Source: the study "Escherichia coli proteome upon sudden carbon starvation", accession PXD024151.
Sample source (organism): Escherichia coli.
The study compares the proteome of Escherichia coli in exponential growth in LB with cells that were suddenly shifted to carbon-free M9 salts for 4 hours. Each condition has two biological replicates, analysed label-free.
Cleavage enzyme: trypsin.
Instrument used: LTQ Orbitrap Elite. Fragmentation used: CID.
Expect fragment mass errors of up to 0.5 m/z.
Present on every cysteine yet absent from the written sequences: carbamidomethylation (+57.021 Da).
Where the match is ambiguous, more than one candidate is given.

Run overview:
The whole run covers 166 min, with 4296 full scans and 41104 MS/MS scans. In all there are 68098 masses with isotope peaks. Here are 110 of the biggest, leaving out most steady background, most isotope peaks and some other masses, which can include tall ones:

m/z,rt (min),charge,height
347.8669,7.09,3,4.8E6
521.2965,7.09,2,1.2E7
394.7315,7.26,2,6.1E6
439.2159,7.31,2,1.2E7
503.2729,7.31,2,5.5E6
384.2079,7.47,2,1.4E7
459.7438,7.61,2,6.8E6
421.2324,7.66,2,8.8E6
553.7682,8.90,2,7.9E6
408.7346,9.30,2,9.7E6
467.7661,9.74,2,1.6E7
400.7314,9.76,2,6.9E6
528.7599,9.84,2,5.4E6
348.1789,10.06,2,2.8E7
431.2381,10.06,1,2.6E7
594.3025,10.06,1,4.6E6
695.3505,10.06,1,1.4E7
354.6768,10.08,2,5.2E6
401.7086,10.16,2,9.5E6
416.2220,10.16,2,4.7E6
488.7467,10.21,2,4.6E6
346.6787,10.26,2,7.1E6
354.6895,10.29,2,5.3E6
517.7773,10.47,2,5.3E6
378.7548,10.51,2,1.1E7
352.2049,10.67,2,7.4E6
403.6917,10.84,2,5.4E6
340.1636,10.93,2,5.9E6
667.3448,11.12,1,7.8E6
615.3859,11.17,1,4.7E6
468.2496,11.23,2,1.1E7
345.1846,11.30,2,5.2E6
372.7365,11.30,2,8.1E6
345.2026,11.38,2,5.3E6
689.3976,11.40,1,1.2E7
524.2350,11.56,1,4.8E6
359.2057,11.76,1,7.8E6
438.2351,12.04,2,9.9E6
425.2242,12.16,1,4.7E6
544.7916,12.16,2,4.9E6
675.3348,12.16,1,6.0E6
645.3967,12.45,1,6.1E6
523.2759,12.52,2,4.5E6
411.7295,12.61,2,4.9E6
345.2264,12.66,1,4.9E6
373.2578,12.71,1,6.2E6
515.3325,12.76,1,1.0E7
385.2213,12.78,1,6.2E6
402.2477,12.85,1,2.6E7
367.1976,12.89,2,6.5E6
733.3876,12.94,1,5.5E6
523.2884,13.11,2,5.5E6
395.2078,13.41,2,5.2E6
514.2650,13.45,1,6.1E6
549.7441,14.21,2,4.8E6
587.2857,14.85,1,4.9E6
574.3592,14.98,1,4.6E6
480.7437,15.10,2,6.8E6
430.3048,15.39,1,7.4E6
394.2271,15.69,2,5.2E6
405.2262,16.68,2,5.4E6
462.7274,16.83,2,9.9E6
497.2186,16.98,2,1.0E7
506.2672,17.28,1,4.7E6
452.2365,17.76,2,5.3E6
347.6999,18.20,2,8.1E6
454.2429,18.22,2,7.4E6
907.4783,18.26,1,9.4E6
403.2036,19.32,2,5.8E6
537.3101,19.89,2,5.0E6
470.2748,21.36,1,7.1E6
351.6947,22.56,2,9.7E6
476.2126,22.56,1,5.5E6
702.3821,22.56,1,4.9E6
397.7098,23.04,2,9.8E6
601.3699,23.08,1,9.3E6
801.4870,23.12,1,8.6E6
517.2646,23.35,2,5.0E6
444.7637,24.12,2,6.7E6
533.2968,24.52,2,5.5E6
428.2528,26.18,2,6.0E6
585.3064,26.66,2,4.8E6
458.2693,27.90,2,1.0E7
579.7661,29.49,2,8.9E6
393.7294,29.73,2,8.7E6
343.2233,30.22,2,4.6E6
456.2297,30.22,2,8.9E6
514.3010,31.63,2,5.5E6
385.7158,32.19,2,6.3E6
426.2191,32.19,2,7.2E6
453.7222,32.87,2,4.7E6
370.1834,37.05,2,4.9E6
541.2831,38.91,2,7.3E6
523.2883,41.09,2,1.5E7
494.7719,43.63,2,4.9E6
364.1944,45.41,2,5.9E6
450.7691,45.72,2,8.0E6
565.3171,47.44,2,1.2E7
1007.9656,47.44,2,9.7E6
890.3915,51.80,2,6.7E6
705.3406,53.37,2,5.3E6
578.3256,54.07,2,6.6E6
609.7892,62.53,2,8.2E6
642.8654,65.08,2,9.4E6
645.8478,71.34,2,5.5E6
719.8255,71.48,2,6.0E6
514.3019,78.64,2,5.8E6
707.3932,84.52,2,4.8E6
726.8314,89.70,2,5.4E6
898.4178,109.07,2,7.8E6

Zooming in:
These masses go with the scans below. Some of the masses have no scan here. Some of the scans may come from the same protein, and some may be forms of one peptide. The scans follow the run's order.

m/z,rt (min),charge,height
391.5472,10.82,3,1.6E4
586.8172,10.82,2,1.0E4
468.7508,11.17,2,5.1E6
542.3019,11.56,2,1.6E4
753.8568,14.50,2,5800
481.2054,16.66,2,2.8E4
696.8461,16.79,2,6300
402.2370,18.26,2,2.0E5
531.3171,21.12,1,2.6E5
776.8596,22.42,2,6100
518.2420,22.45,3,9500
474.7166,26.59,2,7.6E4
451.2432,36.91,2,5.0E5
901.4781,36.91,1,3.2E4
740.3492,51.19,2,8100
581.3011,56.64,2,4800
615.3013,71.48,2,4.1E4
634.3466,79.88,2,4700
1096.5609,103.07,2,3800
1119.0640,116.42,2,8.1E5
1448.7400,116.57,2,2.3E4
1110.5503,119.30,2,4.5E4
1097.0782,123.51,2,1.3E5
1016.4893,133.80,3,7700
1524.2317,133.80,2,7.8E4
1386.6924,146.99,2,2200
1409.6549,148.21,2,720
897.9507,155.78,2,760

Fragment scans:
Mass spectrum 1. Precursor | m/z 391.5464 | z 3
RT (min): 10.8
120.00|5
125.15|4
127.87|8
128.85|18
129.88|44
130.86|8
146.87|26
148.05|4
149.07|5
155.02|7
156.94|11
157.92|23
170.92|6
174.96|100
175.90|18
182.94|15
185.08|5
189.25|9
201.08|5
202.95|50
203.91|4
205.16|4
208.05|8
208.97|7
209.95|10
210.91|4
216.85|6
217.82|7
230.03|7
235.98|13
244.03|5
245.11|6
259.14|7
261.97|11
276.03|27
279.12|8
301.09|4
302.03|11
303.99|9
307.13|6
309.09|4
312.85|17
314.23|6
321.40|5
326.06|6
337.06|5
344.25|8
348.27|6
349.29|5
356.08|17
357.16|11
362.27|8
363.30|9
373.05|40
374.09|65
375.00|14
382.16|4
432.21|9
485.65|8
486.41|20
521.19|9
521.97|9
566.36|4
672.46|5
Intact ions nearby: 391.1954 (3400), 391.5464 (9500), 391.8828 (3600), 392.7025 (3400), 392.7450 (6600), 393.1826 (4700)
Sequence: MAVQQNKPTR
Probability: 0.95
Close rivals: nothing close
Source protein: Large ribosomal subunit protein bL32 (rpmF, P0A7N5)
Annotated peaks:
  156.94 y1-18
  174.96 y1
  202.95 b2
  276.03 y2
  302.03 b3
  356.08 y3-17
  373.05 y3
  485.65 y8(2+)
  521.19 y9(2+)

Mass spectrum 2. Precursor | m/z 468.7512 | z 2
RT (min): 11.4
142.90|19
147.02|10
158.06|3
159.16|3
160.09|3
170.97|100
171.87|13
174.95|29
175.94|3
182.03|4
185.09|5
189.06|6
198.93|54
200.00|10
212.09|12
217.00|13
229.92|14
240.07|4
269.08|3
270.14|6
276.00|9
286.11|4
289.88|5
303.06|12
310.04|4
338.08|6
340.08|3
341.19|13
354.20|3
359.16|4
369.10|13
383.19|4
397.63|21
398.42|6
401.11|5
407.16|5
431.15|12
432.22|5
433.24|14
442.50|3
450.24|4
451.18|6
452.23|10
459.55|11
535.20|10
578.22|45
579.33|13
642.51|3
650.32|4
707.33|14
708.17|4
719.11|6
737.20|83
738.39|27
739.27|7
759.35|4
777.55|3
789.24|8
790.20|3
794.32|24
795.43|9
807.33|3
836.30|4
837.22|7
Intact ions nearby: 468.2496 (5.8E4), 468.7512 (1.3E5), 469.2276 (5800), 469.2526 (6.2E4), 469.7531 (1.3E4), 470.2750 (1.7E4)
Sequence: AASEFQKR
Probability: 0.99
Close rivals: nothing close
Source protein: CTP synthase (pyrG, P0A7E7)
Annotated peaks:
  142.90 b2
  158.06 y1-17
  174.95 y1
  212.09 b3-18
  229.92 b3
  286.11 y2-17
  303.06 y2
  354.20 y5(2+)
  359.16 b4
  397.63 y6(2+)
  431.15 y3
  433.24 y7(2+)
  459.55 prec-18(2+)
  578.22 y4
  579.33 y4+i
  707.33 y5
  708.17 y5+i
  794.32 y6
  795.43 y6+i

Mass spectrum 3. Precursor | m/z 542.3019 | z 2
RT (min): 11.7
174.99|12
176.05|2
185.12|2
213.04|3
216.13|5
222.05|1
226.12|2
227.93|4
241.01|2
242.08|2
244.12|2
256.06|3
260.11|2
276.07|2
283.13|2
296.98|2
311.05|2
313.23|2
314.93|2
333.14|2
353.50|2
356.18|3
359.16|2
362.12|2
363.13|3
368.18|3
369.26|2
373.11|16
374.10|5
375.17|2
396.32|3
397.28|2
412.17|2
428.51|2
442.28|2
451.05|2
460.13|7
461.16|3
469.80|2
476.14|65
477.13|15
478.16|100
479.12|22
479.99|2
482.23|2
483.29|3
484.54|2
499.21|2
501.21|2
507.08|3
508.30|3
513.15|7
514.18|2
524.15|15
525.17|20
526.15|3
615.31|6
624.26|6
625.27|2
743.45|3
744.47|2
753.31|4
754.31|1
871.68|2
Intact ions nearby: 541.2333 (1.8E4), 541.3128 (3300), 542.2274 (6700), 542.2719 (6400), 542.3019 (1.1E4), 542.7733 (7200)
Relative to scan 1, the neutral mass is about 89.03 Da lighter. The peaks in common include that scan's y1, y2 and y3. Shifted by that mass: scan 1's b3 to 213.04 (b2 here).
Sequence: [Acetyl]-AVQQNKPTR
Probability: 0.99
Close rivals: nothing close
Source protein: Large ribosomal subunit protein bL32 (rpmF, P0A7N5)
Annotated peaks:
  174.99 y1
  213.04 b2
  276.07 y2
  373.11 y3
  374.10 y3+i
  483.29 y4-18
  615.31 y5
  743.45 y6
  744.47 y6+i

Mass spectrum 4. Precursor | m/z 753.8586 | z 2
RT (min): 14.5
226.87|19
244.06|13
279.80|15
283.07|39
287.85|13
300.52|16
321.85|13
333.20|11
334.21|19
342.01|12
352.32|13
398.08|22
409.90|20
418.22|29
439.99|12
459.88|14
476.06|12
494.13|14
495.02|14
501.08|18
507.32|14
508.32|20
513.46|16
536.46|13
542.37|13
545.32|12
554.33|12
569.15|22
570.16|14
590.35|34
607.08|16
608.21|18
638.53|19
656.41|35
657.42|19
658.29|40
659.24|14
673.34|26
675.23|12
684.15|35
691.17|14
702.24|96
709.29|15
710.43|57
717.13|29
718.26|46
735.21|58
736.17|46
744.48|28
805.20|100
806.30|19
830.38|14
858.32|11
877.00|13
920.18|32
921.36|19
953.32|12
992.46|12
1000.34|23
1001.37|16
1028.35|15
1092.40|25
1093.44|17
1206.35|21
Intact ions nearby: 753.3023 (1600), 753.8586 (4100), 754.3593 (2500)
Sequence: GDKNTADGAAVNAM[Oxidation]R
Probability: 0.99
Close rivals: nothing close
Source protein: Fructose-1,6-bisphosphatase 1 class 2 (glpX, P0A9C9)
Annotated peaks:
  283.07 b3-18
  321.85 y2
  398.08 b4-17
  507.32 y4
  569.15 b6-18
  684.15 b7-18
  702.24 b7
  805.20 y8
  806.30 y8+i
  830.38 b9
  920.18 y9
  921.36 y9+i
  1000.34 b11
  1001.37 b11+i
  1092.40 y11
  1093.44 y11+i
  1206.35 y12

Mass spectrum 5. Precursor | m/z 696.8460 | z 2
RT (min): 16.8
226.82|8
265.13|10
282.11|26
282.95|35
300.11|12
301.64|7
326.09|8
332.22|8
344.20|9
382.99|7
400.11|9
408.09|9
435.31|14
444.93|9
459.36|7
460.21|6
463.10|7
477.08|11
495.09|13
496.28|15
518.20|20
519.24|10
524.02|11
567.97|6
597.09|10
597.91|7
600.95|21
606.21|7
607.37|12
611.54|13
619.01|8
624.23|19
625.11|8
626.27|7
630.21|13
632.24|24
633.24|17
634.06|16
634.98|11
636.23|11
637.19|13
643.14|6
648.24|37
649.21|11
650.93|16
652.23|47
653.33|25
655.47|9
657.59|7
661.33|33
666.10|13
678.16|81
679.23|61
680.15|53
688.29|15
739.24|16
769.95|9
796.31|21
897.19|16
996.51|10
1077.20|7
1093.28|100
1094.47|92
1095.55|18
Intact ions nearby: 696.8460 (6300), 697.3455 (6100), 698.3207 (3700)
Sequence: NGKPVTGDEYNAK
Probability: 0.99
Close rivals: nothing close
Source protein: Probable diguanylate cyclase DgcI (dgcI, Q8X6V3)
Annotated peaks:
  282.11 b3-18
  300.11 b3
  332.22 y3
  495.09 y4
  496.28 b5
  606.21 y5-18
  624.23 y5
  625.11 y5+i
  636.23 b7-18
  637.19 b7-17
  739.24 y6
  796.31 y7
  897.19 y8
  996.51 y9
  1093.28 y10

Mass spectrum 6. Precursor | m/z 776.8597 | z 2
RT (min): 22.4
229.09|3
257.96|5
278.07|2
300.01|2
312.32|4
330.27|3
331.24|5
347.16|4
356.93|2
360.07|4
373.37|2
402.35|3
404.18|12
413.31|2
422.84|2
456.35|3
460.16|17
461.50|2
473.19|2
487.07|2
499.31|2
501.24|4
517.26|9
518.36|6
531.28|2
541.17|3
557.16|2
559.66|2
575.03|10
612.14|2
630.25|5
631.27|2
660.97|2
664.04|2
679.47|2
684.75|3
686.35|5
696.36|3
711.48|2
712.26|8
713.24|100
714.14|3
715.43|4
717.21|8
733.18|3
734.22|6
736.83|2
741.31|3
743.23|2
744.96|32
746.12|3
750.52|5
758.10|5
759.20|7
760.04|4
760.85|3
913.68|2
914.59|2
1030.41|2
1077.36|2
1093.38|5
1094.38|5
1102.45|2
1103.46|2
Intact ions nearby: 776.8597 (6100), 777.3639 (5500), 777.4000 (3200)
Sequence: M[Oxidation]ERGNGSTEDLTAR
Probability: 0.90
Close rivals: nothing close
Source protein: Transcription termination factor Rho (rho, P0AG32)
Annotated peaks:
  229.09 y2-17
  347.16 y3
  460.16 y4
  473.19 b4-17
  575.03 y5
  686.35 y6-18
  1093.38 b10
  1102.45 y11-18

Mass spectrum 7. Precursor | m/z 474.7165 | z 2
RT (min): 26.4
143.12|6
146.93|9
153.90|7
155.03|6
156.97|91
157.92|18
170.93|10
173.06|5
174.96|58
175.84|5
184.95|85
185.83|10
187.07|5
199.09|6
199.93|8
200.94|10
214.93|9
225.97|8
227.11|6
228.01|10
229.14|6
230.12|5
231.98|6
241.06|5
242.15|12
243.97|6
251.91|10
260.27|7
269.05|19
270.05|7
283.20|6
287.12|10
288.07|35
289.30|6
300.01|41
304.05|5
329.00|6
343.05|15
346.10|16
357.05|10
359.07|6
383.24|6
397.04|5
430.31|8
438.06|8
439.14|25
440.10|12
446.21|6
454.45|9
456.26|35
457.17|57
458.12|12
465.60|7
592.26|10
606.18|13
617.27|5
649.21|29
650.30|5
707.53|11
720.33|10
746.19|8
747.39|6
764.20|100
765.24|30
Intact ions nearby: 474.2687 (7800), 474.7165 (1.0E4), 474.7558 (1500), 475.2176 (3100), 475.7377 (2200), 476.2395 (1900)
Sequence: ALDGDMNGR
Probability: 0.99
Close rivals: nothing close
Source protein: Fructose-1,6-bisphosphatase 1 class 2 (glpX, P0A9C9)
Annotated peaks:
  156.97 a2
  174.96 y1
  184.95 b2
  214.93 y2-17
  231.98 y2
  300.01 b3
  346.10 y3
  357.05 b4
  439.14 y8(2+)
  465.60 prec-18(2+)
  592.26 y5
  649.21 y6
  650.30 y6+i
  764.20 y7
  765.24 y7+i

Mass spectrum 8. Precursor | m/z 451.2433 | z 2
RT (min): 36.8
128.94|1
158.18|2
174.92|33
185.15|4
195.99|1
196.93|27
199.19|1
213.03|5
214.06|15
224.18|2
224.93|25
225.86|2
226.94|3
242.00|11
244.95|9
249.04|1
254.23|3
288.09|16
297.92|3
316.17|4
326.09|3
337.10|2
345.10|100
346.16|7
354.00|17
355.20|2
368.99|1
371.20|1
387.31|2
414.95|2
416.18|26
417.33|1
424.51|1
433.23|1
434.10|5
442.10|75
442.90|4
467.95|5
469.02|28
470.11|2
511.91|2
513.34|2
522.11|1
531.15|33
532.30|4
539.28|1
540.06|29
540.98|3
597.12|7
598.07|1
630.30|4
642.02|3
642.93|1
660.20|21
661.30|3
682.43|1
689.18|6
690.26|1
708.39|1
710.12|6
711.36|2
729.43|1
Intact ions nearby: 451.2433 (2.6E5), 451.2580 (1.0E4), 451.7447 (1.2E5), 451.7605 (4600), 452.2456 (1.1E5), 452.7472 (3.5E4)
Sequence: QIEDAGLR
Probability: 0.99
Close rivals: nothing close
Source protein: CTP synthase (pyrG, P0A7E7)
Annotated peaks:
  174.92 y1
  214.06 a2
  224.93 b2-17
  242.00 b2
  288.09 y2
  345.10 y3
  354.00 b3-17
  355.20 b3-17+i
  416.18 y4
  417.33 y4+i
  442.10 prec-18(2+)
  469.02 b4-17
  470.11 b4-17+i
  531.15 y5
  532.30 y5+i
  540.06 b5-17
  540.98 b5-17+i
  597.12 b6-17
  598.07 b6-17+i
  660.20 y6
  661.30 y6+i
  710.12 b7-17

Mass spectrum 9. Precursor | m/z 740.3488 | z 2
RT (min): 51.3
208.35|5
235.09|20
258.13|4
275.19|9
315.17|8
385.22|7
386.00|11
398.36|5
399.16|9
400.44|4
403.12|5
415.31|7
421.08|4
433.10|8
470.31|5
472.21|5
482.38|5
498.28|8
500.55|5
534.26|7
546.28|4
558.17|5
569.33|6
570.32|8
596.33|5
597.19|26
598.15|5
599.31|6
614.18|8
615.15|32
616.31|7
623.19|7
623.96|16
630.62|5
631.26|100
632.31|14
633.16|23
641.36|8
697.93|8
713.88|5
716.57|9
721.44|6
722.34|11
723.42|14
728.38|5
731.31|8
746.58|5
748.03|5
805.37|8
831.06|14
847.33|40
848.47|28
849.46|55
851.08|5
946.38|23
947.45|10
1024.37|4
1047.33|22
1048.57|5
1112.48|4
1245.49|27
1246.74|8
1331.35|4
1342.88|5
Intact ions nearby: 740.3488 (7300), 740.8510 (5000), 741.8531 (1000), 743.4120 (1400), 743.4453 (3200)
Sequence: M[Oxidation]SPTTVTDPMQQK
Probability: 0.99
Close rivals: nothing close
Source protein: Membrane protein insertase YidC (yidC, P65625)
Annotated peaks:
  235.09 b2
  258.13 y2-17
  275.19 y2
  385.22 y3-18
  386.00 y3-17
  403.12 y3
  433.10 b4
  615.15 b6-18
  616.31 b6-18+i
  631.26 y5
  632.31 y5+i
  633.16 b6
  728.38 y6-18
  731.31 prec-18(2+)
  847.33 y7
  849.46 b8
  946.38 y8 or b9
  1047.33 y9
  1245.49 y11

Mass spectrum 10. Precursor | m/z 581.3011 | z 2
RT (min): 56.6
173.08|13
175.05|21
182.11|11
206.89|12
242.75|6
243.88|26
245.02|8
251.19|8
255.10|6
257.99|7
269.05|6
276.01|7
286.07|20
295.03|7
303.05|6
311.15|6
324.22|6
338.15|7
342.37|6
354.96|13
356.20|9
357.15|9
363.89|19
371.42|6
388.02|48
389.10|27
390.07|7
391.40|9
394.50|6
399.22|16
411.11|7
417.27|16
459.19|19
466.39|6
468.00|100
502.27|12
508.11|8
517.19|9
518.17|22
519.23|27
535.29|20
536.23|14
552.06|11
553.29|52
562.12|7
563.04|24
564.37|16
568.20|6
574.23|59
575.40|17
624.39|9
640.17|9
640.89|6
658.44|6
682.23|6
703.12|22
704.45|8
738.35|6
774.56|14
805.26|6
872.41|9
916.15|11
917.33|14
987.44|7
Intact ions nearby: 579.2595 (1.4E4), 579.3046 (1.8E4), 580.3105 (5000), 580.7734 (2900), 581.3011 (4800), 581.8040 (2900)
Sequence: [Gln->pyro-Glu]-QLYAEGKVDR
Probability: 0.99
Close rivals: nothing close
Source protein: Phosphogluconate dehydratase (edd, P0ADF7)
Annotated peaks:
  175.05 y1
  206.89 b2-18
  388.02 b3
  459.19 b4
  517.19 y4
  574.23 y5
  575.40 y5+i
  703.12 y6
  774.56 y7
  872.41 b8
  987.44 b9

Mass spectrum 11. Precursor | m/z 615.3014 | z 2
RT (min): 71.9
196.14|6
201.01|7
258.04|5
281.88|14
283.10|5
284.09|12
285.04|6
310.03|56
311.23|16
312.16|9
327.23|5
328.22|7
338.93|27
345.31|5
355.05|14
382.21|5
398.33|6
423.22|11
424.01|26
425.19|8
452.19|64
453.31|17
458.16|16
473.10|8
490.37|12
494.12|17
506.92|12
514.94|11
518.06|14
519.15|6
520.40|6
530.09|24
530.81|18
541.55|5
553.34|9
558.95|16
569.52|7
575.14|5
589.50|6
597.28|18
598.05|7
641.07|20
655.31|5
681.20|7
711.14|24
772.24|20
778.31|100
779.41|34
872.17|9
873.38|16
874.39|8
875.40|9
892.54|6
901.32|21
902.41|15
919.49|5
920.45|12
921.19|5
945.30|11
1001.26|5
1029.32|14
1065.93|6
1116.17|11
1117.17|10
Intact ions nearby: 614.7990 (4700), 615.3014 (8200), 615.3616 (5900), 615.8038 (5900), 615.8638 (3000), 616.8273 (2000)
Sequence: ISQEMM[Oxidation]ALYK
Probability: 0.95
Close rivals: nothing close
Source protein: Membrane protein insertase YidC (yidC, P65625)
Annotated peaks:
  201.01 b2
  310.03 y2
  423.22 y3
  458.16 b4
  494.12 y4
  641.07 y5
  772.24 y6
  901.32 y7
  902.41 y7+i
  1029.32 y8

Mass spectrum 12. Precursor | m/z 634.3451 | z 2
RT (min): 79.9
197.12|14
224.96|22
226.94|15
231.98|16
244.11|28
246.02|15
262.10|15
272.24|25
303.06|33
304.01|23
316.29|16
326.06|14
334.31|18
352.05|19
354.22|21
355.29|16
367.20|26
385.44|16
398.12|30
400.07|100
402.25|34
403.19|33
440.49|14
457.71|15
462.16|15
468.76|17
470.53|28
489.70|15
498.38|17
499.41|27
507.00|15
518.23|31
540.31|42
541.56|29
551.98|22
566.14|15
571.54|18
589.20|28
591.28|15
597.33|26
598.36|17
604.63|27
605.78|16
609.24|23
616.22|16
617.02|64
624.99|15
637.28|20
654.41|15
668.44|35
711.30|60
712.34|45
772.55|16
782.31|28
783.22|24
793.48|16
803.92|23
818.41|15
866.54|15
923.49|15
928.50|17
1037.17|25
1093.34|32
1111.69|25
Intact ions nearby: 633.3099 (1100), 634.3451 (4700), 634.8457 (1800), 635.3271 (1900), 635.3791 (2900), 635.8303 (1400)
Sequence: [Gln->pyro-Glu]-QIEDAGLRVAGR
Probability: 0.99
Close rivals: nothing close
Source protein: CTP synthase (pyrG, P0A7E7)
Annotated peaks:
  197.12 a2
  224.96 b2
  231.98 y2
  303.06 y3
  326.06 a3
  354.22 b3
  400.07 y8(2+)
  402.25 y4
  540.31 b5
  597.33 b6
  654.41 y6-17
  866.54 b8
  1093.34 b11

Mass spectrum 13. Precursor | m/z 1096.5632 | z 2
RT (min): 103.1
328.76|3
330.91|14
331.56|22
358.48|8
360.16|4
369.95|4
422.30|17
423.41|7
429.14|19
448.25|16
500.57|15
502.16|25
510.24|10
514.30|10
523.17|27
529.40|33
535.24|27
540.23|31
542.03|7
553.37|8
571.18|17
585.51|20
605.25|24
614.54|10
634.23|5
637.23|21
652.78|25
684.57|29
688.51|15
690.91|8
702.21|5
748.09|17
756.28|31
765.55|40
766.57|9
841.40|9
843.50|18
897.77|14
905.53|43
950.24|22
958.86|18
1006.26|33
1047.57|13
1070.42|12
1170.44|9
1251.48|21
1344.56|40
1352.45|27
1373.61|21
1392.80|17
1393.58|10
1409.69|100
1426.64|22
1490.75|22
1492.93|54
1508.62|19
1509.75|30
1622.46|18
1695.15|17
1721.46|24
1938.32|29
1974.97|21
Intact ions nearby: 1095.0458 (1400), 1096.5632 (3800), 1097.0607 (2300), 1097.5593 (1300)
Sequence: unknown

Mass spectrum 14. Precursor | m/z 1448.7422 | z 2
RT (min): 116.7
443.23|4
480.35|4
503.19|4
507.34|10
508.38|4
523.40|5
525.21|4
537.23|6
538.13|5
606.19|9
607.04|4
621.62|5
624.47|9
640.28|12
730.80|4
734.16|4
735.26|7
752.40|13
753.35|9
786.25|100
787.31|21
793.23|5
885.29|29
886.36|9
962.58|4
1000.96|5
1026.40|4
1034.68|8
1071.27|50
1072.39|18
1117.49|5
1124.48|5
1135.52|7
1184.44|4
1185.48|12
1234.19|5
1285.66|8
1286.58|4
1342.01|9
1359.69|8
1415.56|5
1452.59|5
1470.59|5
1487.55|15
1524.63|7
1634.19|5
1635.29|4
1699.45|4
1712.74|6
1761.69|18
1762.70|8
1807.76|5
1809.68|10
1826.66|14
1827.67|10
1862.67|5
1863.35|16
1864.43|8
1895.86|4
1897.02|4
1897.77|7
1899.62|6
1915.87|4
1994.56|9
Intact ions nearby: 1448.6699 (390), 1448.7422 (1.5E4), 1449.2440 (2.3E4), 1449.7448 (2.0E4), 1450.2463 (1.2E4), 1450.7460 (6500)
Sequence: SQPVLVQPGQTGAM[Oxidation]NSTLWVGPEIQDK
Probability: 0.99
Close rivals: nothing close
Source protein: Membrane protein insertase YidC (yidC, P65625)
Annotated peaks:
  503.19 y4
  507.34 b5-18
  525.21 b5
  606.19 b6-18
  607.04 b6-18+i
  624.47 b6
  734.16 b7-18
  735.26 b7-17
  752.40 b7
  786.25 y7
  787.31 y7+i
  885.29 y8
  886.36 y8+i
  1034.68 b10
  1071.27 y9
  1072.39 y9+i
  1117.49 b11-18
  1135.52 b11
  1184.44 y10
  1285.66 y11
  1286.58 y11+i
  1524.63 b15
  1712.74 b17
  1761.69 y16
  1762.70 y16+i
  1807.76 b18-18
  1862.67 y17

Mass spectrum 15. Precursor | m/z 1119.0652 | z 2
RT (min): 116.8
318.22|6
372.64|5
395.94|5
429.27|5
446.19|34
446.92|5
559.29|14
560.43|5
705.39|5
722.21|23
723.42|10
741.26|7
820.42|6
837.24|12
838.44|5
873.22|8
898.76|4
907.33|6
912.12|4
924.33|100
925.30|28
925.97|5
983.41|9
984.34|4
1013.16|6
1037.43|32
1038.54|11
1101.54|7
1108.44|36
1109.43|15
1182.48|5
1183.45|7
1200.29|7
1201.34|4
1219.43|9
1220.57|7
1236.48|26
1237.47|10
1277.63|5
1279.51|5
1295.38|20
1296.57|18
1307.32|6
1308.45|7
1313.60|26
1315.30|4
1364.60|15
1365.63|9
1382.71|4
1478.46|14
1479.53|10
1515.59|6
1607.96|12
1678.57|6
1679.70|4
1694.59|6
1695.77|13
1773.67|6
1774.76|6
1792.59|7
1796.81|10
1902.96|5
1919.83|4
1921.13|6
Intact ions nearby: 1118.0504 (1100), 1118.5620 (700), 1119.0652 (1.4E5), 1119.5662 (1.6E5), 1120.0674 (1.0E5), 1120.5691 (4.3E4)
Sequence: VIGTATSENGAQAISDYLGANGK
Probability: 0.99
Close rivals: nothing close
Source protein: 3-oxoacyl-[acyl-carrier-protein] reductase FabG (fabG, P0AEK2)
Annotated peaks:
  318.22 y3
  446.19 y5
  559.29 y6
  560.43 y6+i
  705.39 y7-17
  722.21 y7
  741.26 b8-18
  820.42 y8-17
  837.24 y8
  838.44 y8+i
  873.22 b9
  907.33 y9-17
  924.33 y9
  925.30 y9+i
  983.41 b11-18
  1013.16 y21(2+)
  1037.43 y10
  1038.54 y10+i
  1101.54 a12
  1108.44 y11
  1109.43 y11+i
  1182.48 b13-18
  1183.45 b13-17
  1200.29 b13
  1201.34 b13+i
  1219.43 y12-17
  1220.57 y12-17+i
  1236.48 y12
  1237.47 y12+i
  1295.38 b14-18
  1313.60 b14
  1364.60 y14
  1365.63 y14+i
  1382.71 b15-18
  1478.46 y15
  1479.53 y15+i
  1515.59 b16
  1607.96 y16
  1678.57 b17
  1679.70 b17+i
  1694.59 y17
  1773.67 b18-18
  1902.96 b20-17
  1919.83 b20

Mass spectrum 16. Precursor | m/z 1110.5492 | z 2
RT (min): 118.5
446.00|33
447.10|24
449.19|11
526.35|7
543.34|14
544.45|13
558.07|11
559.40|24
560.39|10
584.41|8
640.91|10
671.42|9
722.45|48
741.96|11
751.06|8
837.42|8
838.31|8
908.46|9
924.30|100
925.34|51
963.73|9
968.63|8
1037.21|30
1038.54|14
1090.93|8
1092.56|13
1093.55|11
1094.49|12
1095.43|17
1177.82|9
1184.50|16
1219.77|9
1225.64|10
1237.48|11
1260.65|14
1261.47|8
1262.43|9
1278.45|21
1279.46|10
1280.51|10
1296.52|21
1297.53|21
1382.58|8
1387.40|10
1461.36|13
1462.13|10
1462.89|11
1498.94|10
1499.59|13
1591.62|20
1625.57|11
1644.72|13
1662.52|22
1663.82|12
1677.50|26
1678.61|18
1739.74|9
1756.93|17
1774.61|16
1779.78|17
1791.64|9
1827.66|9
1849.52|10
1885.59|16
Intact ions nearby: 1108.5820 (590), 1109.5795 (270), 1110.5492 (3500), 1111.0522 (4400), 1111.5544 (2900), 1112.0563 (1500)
Sequence: VIGTATSEN[Ammonia-loss]GAQAISDYLGANGK
Probability: 0.35
Close rivals: VIGTATSENGAQ[Ammonia-loss]AISDYLGANGK, probability 0.05
The fragments leave the site open.
Source protein: 3-oxoacyl-[acyl-carrier-protein] reductase FabG (fabG, P0AEK2), if the peptide is right
Annotated peaks under the best match:
  446.00 y5
  526.35 b6-17
  543.34 b6
  559.40 y6
  560.39 y6+i
  722.45 y7
  837.42 y8
  924.30 y9
  925.34 y9+i
  1037.21 y10
  1094.49 b12-18
  1095.43 b12-17
  1278.45 b14-18
  1296.52 b14
  1297.53 b14+i
  1461.36 y15
  1644.72 b17-17
  1677.50 y17
  1678.61 y17+i
  1774.61 b18
  1849.52 y19

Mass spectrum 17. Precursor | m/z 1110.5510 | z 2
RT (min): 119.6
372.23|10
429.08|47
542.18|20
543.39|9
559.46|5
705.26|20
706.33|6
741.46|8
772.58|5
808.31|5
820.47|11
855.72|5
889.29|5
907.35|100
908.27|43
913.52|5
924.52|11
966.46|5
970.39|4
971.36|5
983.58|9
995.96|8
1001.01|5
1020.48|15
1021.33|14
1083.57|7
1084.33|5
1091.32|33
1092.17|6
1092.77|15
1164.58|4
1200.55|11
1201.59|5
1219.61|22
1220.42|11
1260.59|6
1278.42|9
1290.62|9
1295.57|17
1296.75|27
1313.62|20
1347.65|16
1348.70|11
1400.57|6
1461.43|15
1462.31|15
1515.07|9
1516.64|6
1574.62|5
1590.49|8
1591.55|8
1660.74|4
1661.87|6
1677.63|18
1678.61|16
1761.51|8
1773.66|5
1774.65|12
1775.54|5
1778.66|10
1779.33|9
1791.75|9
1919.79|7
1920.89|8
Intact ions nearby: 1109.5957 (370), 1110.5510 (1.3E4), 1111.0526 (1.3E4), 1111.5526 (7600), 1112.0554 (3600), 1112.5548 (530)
Compared with scan 15, this peptide measures about 17.03 Da lighter. Shared peaks include scan 15's b13, b14 and b20. Shifted by that mass: that scan's y5 to 429.08, y6 to 542.18, y7 to 705.26, y8 to 820.47, y9 to 907.35.
Sequence: VIGTATSENGAQAISDYLGAN[Ammonia-loss]GK
Probability: 0.70
Close rivals: nothing close
Source protein: 3-oxoacyl-[acyl-carrier-protein] reductase FabG (fabG, P0AEK2), if the peptide is right
Annotated peaks:
  372.23 y4
  429.08 y5
  542.18 y6
  705.26 y7
  706.33 y7+i
  741.46 b8-18
  820.47 y8
  889.29 y9-18
  907.35 y9
  908.27 y9+i
  913.52 b10-17
  983.58 b11-18
  1020.48 y10
  1091.32 y11
  1092.17 y11+i
  1200.55 b13
  1219.61 y12
  1220.42 y12+i
  1290.62 y13
  1295.57 b14-18
  1313.62 b14
  1347.65 y14
  1348.70 y14+i
  1400.57 b15
  1461.43 y15
  1462.31 y15+i
  1590.49 y16
  1591.55 y16+i
  1661.87 b17-17
  1677.63 y17
  1773.66 b18-18
  1774.65 b18-17
  1775.54 b18-17+i
  1778.66 y18
  1791.75 b18
  1919.79 b20
  1920.89 b20+i

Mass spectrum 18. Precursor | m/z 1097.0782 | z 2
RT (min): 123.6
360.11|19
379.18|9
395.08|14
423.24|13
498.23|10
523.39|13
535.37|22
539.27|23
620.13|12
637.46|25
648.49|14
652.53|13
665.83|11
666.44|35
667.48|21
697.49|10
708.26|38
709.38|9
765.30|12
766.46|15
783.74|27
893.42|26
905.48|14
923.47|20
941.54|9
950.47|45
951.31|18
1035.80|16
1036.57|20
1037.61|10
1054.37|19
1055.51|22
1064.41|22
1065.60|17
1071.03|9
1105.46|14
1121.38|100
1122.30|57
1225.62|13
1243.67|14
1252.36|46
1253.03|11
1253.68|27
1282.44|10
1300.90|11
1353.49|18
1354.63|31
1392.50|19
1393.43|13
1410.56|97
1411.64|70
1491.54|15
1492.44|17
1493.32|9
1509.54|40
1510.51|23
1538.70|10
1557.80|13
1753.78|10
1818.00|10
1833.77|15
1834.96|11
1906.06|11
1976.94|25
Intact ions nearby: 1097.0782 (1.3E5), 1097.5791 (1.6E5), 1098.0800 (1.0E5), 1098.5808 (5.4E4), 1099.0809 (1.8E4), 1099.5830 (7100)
Sequence: IITIGSVVGTMGNGGQANYAAAK
Probability: 0.99
Close rivals: nothing close
Source protein: 3-oxoacyl-[acyl-carrier-protein] reductase FabG (fabG, P0AEK2)
Annotated peaks:
  360.11 y4
  423.24 b4-18
  498.23 b5
  523.39 y5
  620.13 y6-17
  637.46 y6
  666.44 b7-18
  708.26 y7
  709.38 y7+i
  765.30 b8-18
  893.42 y9
  923.47 b10-18
  941.54 b10
  950.47 y10
  951.31 y10+i
  1054.37 b11-18
  1064.41 y11
  1065.60 y11+i
  1121.38 y12
  1122.30 y12+i
  1225.62 b13-18
  1243.67 b13
  1252.36 y13
  1282.44 b14-18
  1353.49 y14
  1392.50 y15-18
  1393.43 y15-18+i
  1410.56 y15
  1411.64 y15+i
  1491.54 y16-18
  1509.54 y16
  1510.51 y16+i
  1538.70 b17-18
  1833.77 b19
  1834.96 b19+i

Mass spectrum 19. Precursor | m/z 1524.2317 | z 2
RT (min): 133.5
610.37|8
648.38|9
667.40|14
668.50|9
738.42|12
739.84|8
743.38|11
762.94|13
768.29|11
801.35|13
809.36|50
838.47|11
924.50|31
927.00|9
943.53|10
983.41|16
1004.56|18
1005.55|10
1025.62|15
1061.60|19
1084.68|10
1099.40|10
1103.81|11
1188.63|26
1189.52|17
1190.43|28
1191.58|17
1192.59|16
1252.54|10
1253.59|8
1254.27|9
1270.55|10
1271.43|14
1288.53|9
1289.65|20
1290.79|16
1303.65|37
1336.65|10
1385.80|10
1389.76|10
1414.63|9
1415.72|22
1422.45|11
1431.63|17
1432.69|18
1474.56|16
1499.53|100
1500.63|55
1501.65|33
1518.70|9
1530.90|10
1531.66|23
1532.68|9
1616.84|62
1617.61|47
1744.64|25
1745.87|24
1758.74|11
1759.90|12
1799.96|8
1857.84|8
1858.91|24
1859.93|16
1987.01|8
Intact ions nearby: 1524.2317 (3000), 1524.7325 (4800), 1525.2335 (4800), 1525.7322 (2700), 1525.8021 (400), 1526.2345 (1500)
Sequence: DAYVLAEGQNELQVPMTYTDAAGNTFTK
Probability: 0.90
Close rivals: nothing close
Source protein: Membrane protein insertase YidC (yidC, P65625)
Annotated peaks:
  610.37 y5
  667.40 y6
  738.42 y7
  801.35 b8-18
  809.36 y8
  924.50 y9
  1025.62 y10
  1061.60 b10
  1188.63 y11
  1189.52 y11+i
  1190.43 b11
  1191.58 b11+i
  1289.65 y12
  1290.79 y12+i
  1303.65 b12
  1414.63 b13-17
  1431.63 b13
  1432.69 b13+i
  1530.90 b14
  1616.84 y15
  1758.74 b16
  1759.90 b16+i
  1857.84 y17
  1987.01 y18

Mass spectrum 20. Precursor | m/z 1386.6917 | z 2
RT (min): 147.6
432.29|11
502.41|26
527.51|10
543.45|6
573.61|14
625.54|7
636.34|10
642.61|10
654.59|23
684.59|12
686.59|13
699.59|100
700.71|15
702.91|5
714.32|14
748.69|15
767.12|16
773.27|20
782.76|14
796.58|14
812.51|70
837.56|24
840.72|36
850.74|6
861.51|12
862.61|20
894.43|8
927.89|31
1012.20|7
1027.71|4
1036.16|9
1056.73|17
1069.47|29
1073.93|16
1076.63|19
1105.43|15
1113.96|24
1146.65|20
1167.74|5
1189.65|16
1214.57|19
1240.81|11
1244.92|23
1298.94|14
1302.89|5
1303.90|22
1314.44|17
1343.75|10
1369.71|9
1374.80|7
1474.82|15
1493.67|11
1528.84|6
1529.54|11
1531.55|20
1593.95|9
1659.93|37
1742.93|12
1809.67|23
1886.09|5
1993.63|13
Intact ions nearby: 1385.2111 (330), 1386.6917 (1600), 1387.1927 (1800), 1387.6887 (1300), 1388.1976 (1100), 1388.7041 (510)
Sequence: ATIDAYIPPQSLEEMWDIPGLQER
Probability: 0.90
Close rivals: nothing close
Source protein: Protein translocase subunit SecA (secA, Q8X996)
Annotated peaks:
  432.29 y3
  527.51 y4-18
  699.59 y6
  700.71 y6+i
  748.69 b7
  812.51 y7
  927.89 y8
  1113.96 y9
  1244.92 y10
  1528.84 b14
  1659.93 b15

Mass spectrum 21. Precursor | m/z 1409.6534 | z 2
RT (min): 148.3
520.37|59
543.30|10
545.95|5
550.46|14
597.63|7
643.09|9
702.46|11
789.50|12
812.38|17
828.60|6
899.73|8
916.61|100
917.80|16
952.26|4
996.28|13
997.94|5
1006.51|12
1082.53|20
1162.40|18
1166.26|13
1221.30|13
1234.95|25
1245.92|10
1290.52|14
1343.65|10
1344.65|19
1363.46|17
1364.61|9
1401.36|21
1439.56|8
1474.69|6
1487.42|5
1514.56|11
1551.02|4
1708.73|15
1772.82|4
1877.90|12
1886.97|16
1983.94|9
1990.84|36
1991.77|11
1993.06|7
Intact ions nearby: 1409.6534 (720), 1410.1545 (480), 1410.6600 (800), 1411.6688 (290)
Sequence: LFMMFASPADMTLEWQESGVEGANR as its M+1 isotope
Probability: 0.75
Close rivals: nothing close
Source protein: Leucine--tRNA ligase (leuS, P07813), if the peptide is right
Annotated peaks:
  702.46 y7
  789.50 y8
  828.60 b7
  1343.65 b12
  1344.65 y12-17
  1474.69 y13

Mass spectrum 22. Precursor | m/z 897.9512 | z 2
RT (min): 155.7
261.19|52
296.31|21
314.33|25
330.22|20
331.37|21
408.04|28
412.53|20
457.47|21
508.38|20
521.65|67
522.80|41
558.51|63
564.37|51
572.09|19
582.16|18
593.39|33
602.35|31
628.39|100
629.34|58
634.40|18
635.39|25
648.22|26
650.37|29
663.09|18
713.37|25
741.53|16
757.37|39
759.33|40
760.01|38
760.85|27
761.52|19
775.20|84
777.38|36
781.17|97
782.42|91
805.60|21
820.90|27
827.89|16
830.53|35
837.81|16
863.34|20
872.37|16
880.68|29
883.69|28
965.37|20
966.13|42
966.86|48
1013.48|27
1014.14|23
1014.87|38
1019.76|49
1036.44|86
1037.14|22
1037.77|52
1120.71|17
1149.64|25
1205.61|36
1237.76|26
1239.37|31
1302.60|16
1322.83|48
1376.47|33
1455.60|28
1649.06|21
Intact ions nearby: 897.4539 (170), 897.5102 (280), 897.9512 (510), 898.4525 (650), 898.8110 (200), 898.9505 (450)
Sequence: [Gln->pyro-Glu]-QTFNTAIAAIMELM[Oxidation]NK
Probability: 0.75
Close rivals: [Gln->pyro-Glu]-QTFNTAIAAIM[Oxidation]ELMNK, probability 0.25
The fragments leave the site open.
Source protein: Leucine--tRNA ligase (leuS, P07813)
Annotated peaks under the best match:
  261.19 y2
  408.04 y3
  628.39 b6-18
  650.37 y5
  741.53 b7-18
  759.33 b7
  781.17 y6
  830.53 b8
  965.37 y8
  1036.44 y9
  1149.64 y10

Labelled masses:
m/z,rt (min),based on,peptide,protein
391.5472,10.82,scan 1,MAVQQNKPTR,rpmF
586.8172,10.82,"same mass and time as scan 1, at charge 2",MAVQQNKPTR,rpmF
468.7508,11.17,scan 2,AASEFQKR,pyrG
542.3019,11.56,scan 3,[Acetyl]-AVQQNKPTR,rpmF
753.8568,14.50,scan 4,GDKNTADGAAVNAM[Oxidation]R,glpX
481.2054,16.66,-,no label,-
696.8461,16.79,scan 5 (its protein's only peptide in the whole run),NGKPVTGDEYNAK,dgcI (rests on one peptide)
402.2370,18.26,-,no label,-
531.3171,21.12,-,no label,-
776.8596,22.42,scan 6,M[Oxidation]ERGNGSTEDLTAR,rho
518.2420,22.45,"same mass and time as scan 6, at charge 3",M[Oxidation]ERGNGSTEDLTAR,rho
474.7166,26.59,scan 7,ALDGDMNGR,glpX
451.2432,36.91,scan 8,QIEDAGLR,pyrG
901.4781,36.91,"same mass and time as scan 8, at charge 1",QIEDAGLR,pyrG
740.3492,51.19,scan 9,M[Oxidation]SPTTVTDPMQQK,yidC
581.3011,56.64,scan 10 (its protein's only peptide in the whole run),[Gln->pyro-Glu]-QLYAEGKVDR,edd (rests on one peptide)
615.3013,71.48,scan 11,ISQEMM[Oxidation]ALYK,yidC
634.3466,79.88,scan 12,[Gln->pyro-Glu]-QIEDAGLRVAGR,pyrG
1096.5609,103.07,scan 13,no label,-
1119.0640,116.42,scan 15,VIGTATSENGAQAISDYLGANGK,fabG
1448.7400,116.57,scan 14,SQPVLVQPGQTGAM[Oxidation]NSTLWVGPEIQDK,yidC
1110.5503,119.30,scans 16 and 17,VIGTATSENGAQAISDYLGAN[Ammonia-loss]GK (uncertain),"fabG, if the peptide is right"
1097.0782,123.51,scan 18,IITIGSVVGTMGNGGQANYAAAK,fabG
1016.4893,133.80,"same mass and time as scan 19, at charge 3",DAYVLAEGQNELQVPMTYTDAAGNTFTK,yidC
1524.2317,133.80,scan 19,DAYVLAEGQNELQVPMTYTDAAGNTFTK,yidC
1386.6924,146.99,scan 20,ATIDAYIPPQSLEEMWDIPGLQER,secA
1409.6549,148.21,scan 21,LFMMFASPADMTLEWQESGVEGANR as its M+1 isotope (uncertain),"leuS, if the peptide is right"
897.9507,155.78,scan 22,[Gln->pyro-Glu]-QTFNTAIAAIMELM[Oxidation]NK (site uncertain),leuS

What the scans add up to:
- Scans 1 and 3: 2 peptides of Large ribosomal subunit protein bL32 (rpmF, P0A7N5). These scans cover residues 1-10 of its 57 residues.
- Scans 2, 8 and 12: 3 peptides of CTP synthase (pyrG, P0A7E7). These scans cover residues 480-491 and 535-542 of its 545 residues.
- Scans 4 and 7: 2 peptides of Fructose-1,6-bisphosphatase 1 class 2 (glpX, P0A9C9). These scans cover residues 27-41 and 223-231 of its 336 residues.
- Scans 9, 11, 14 and 19: 4 peptides of Membrane protein insertase YidC (yidC, P65625). These scans cover residues 136-163, 290-316, 404-413 and 481-493 of its 548 residues.
- Scans 15 and 18: 2 peptides of 3-oxoacyl-[acyl-carrier-protein] reductase FabG (fabG, P0AEK2). These scans cover residues 32-54 and 133-155 of its 244 residues. Scans 16 and 17 may belong here too.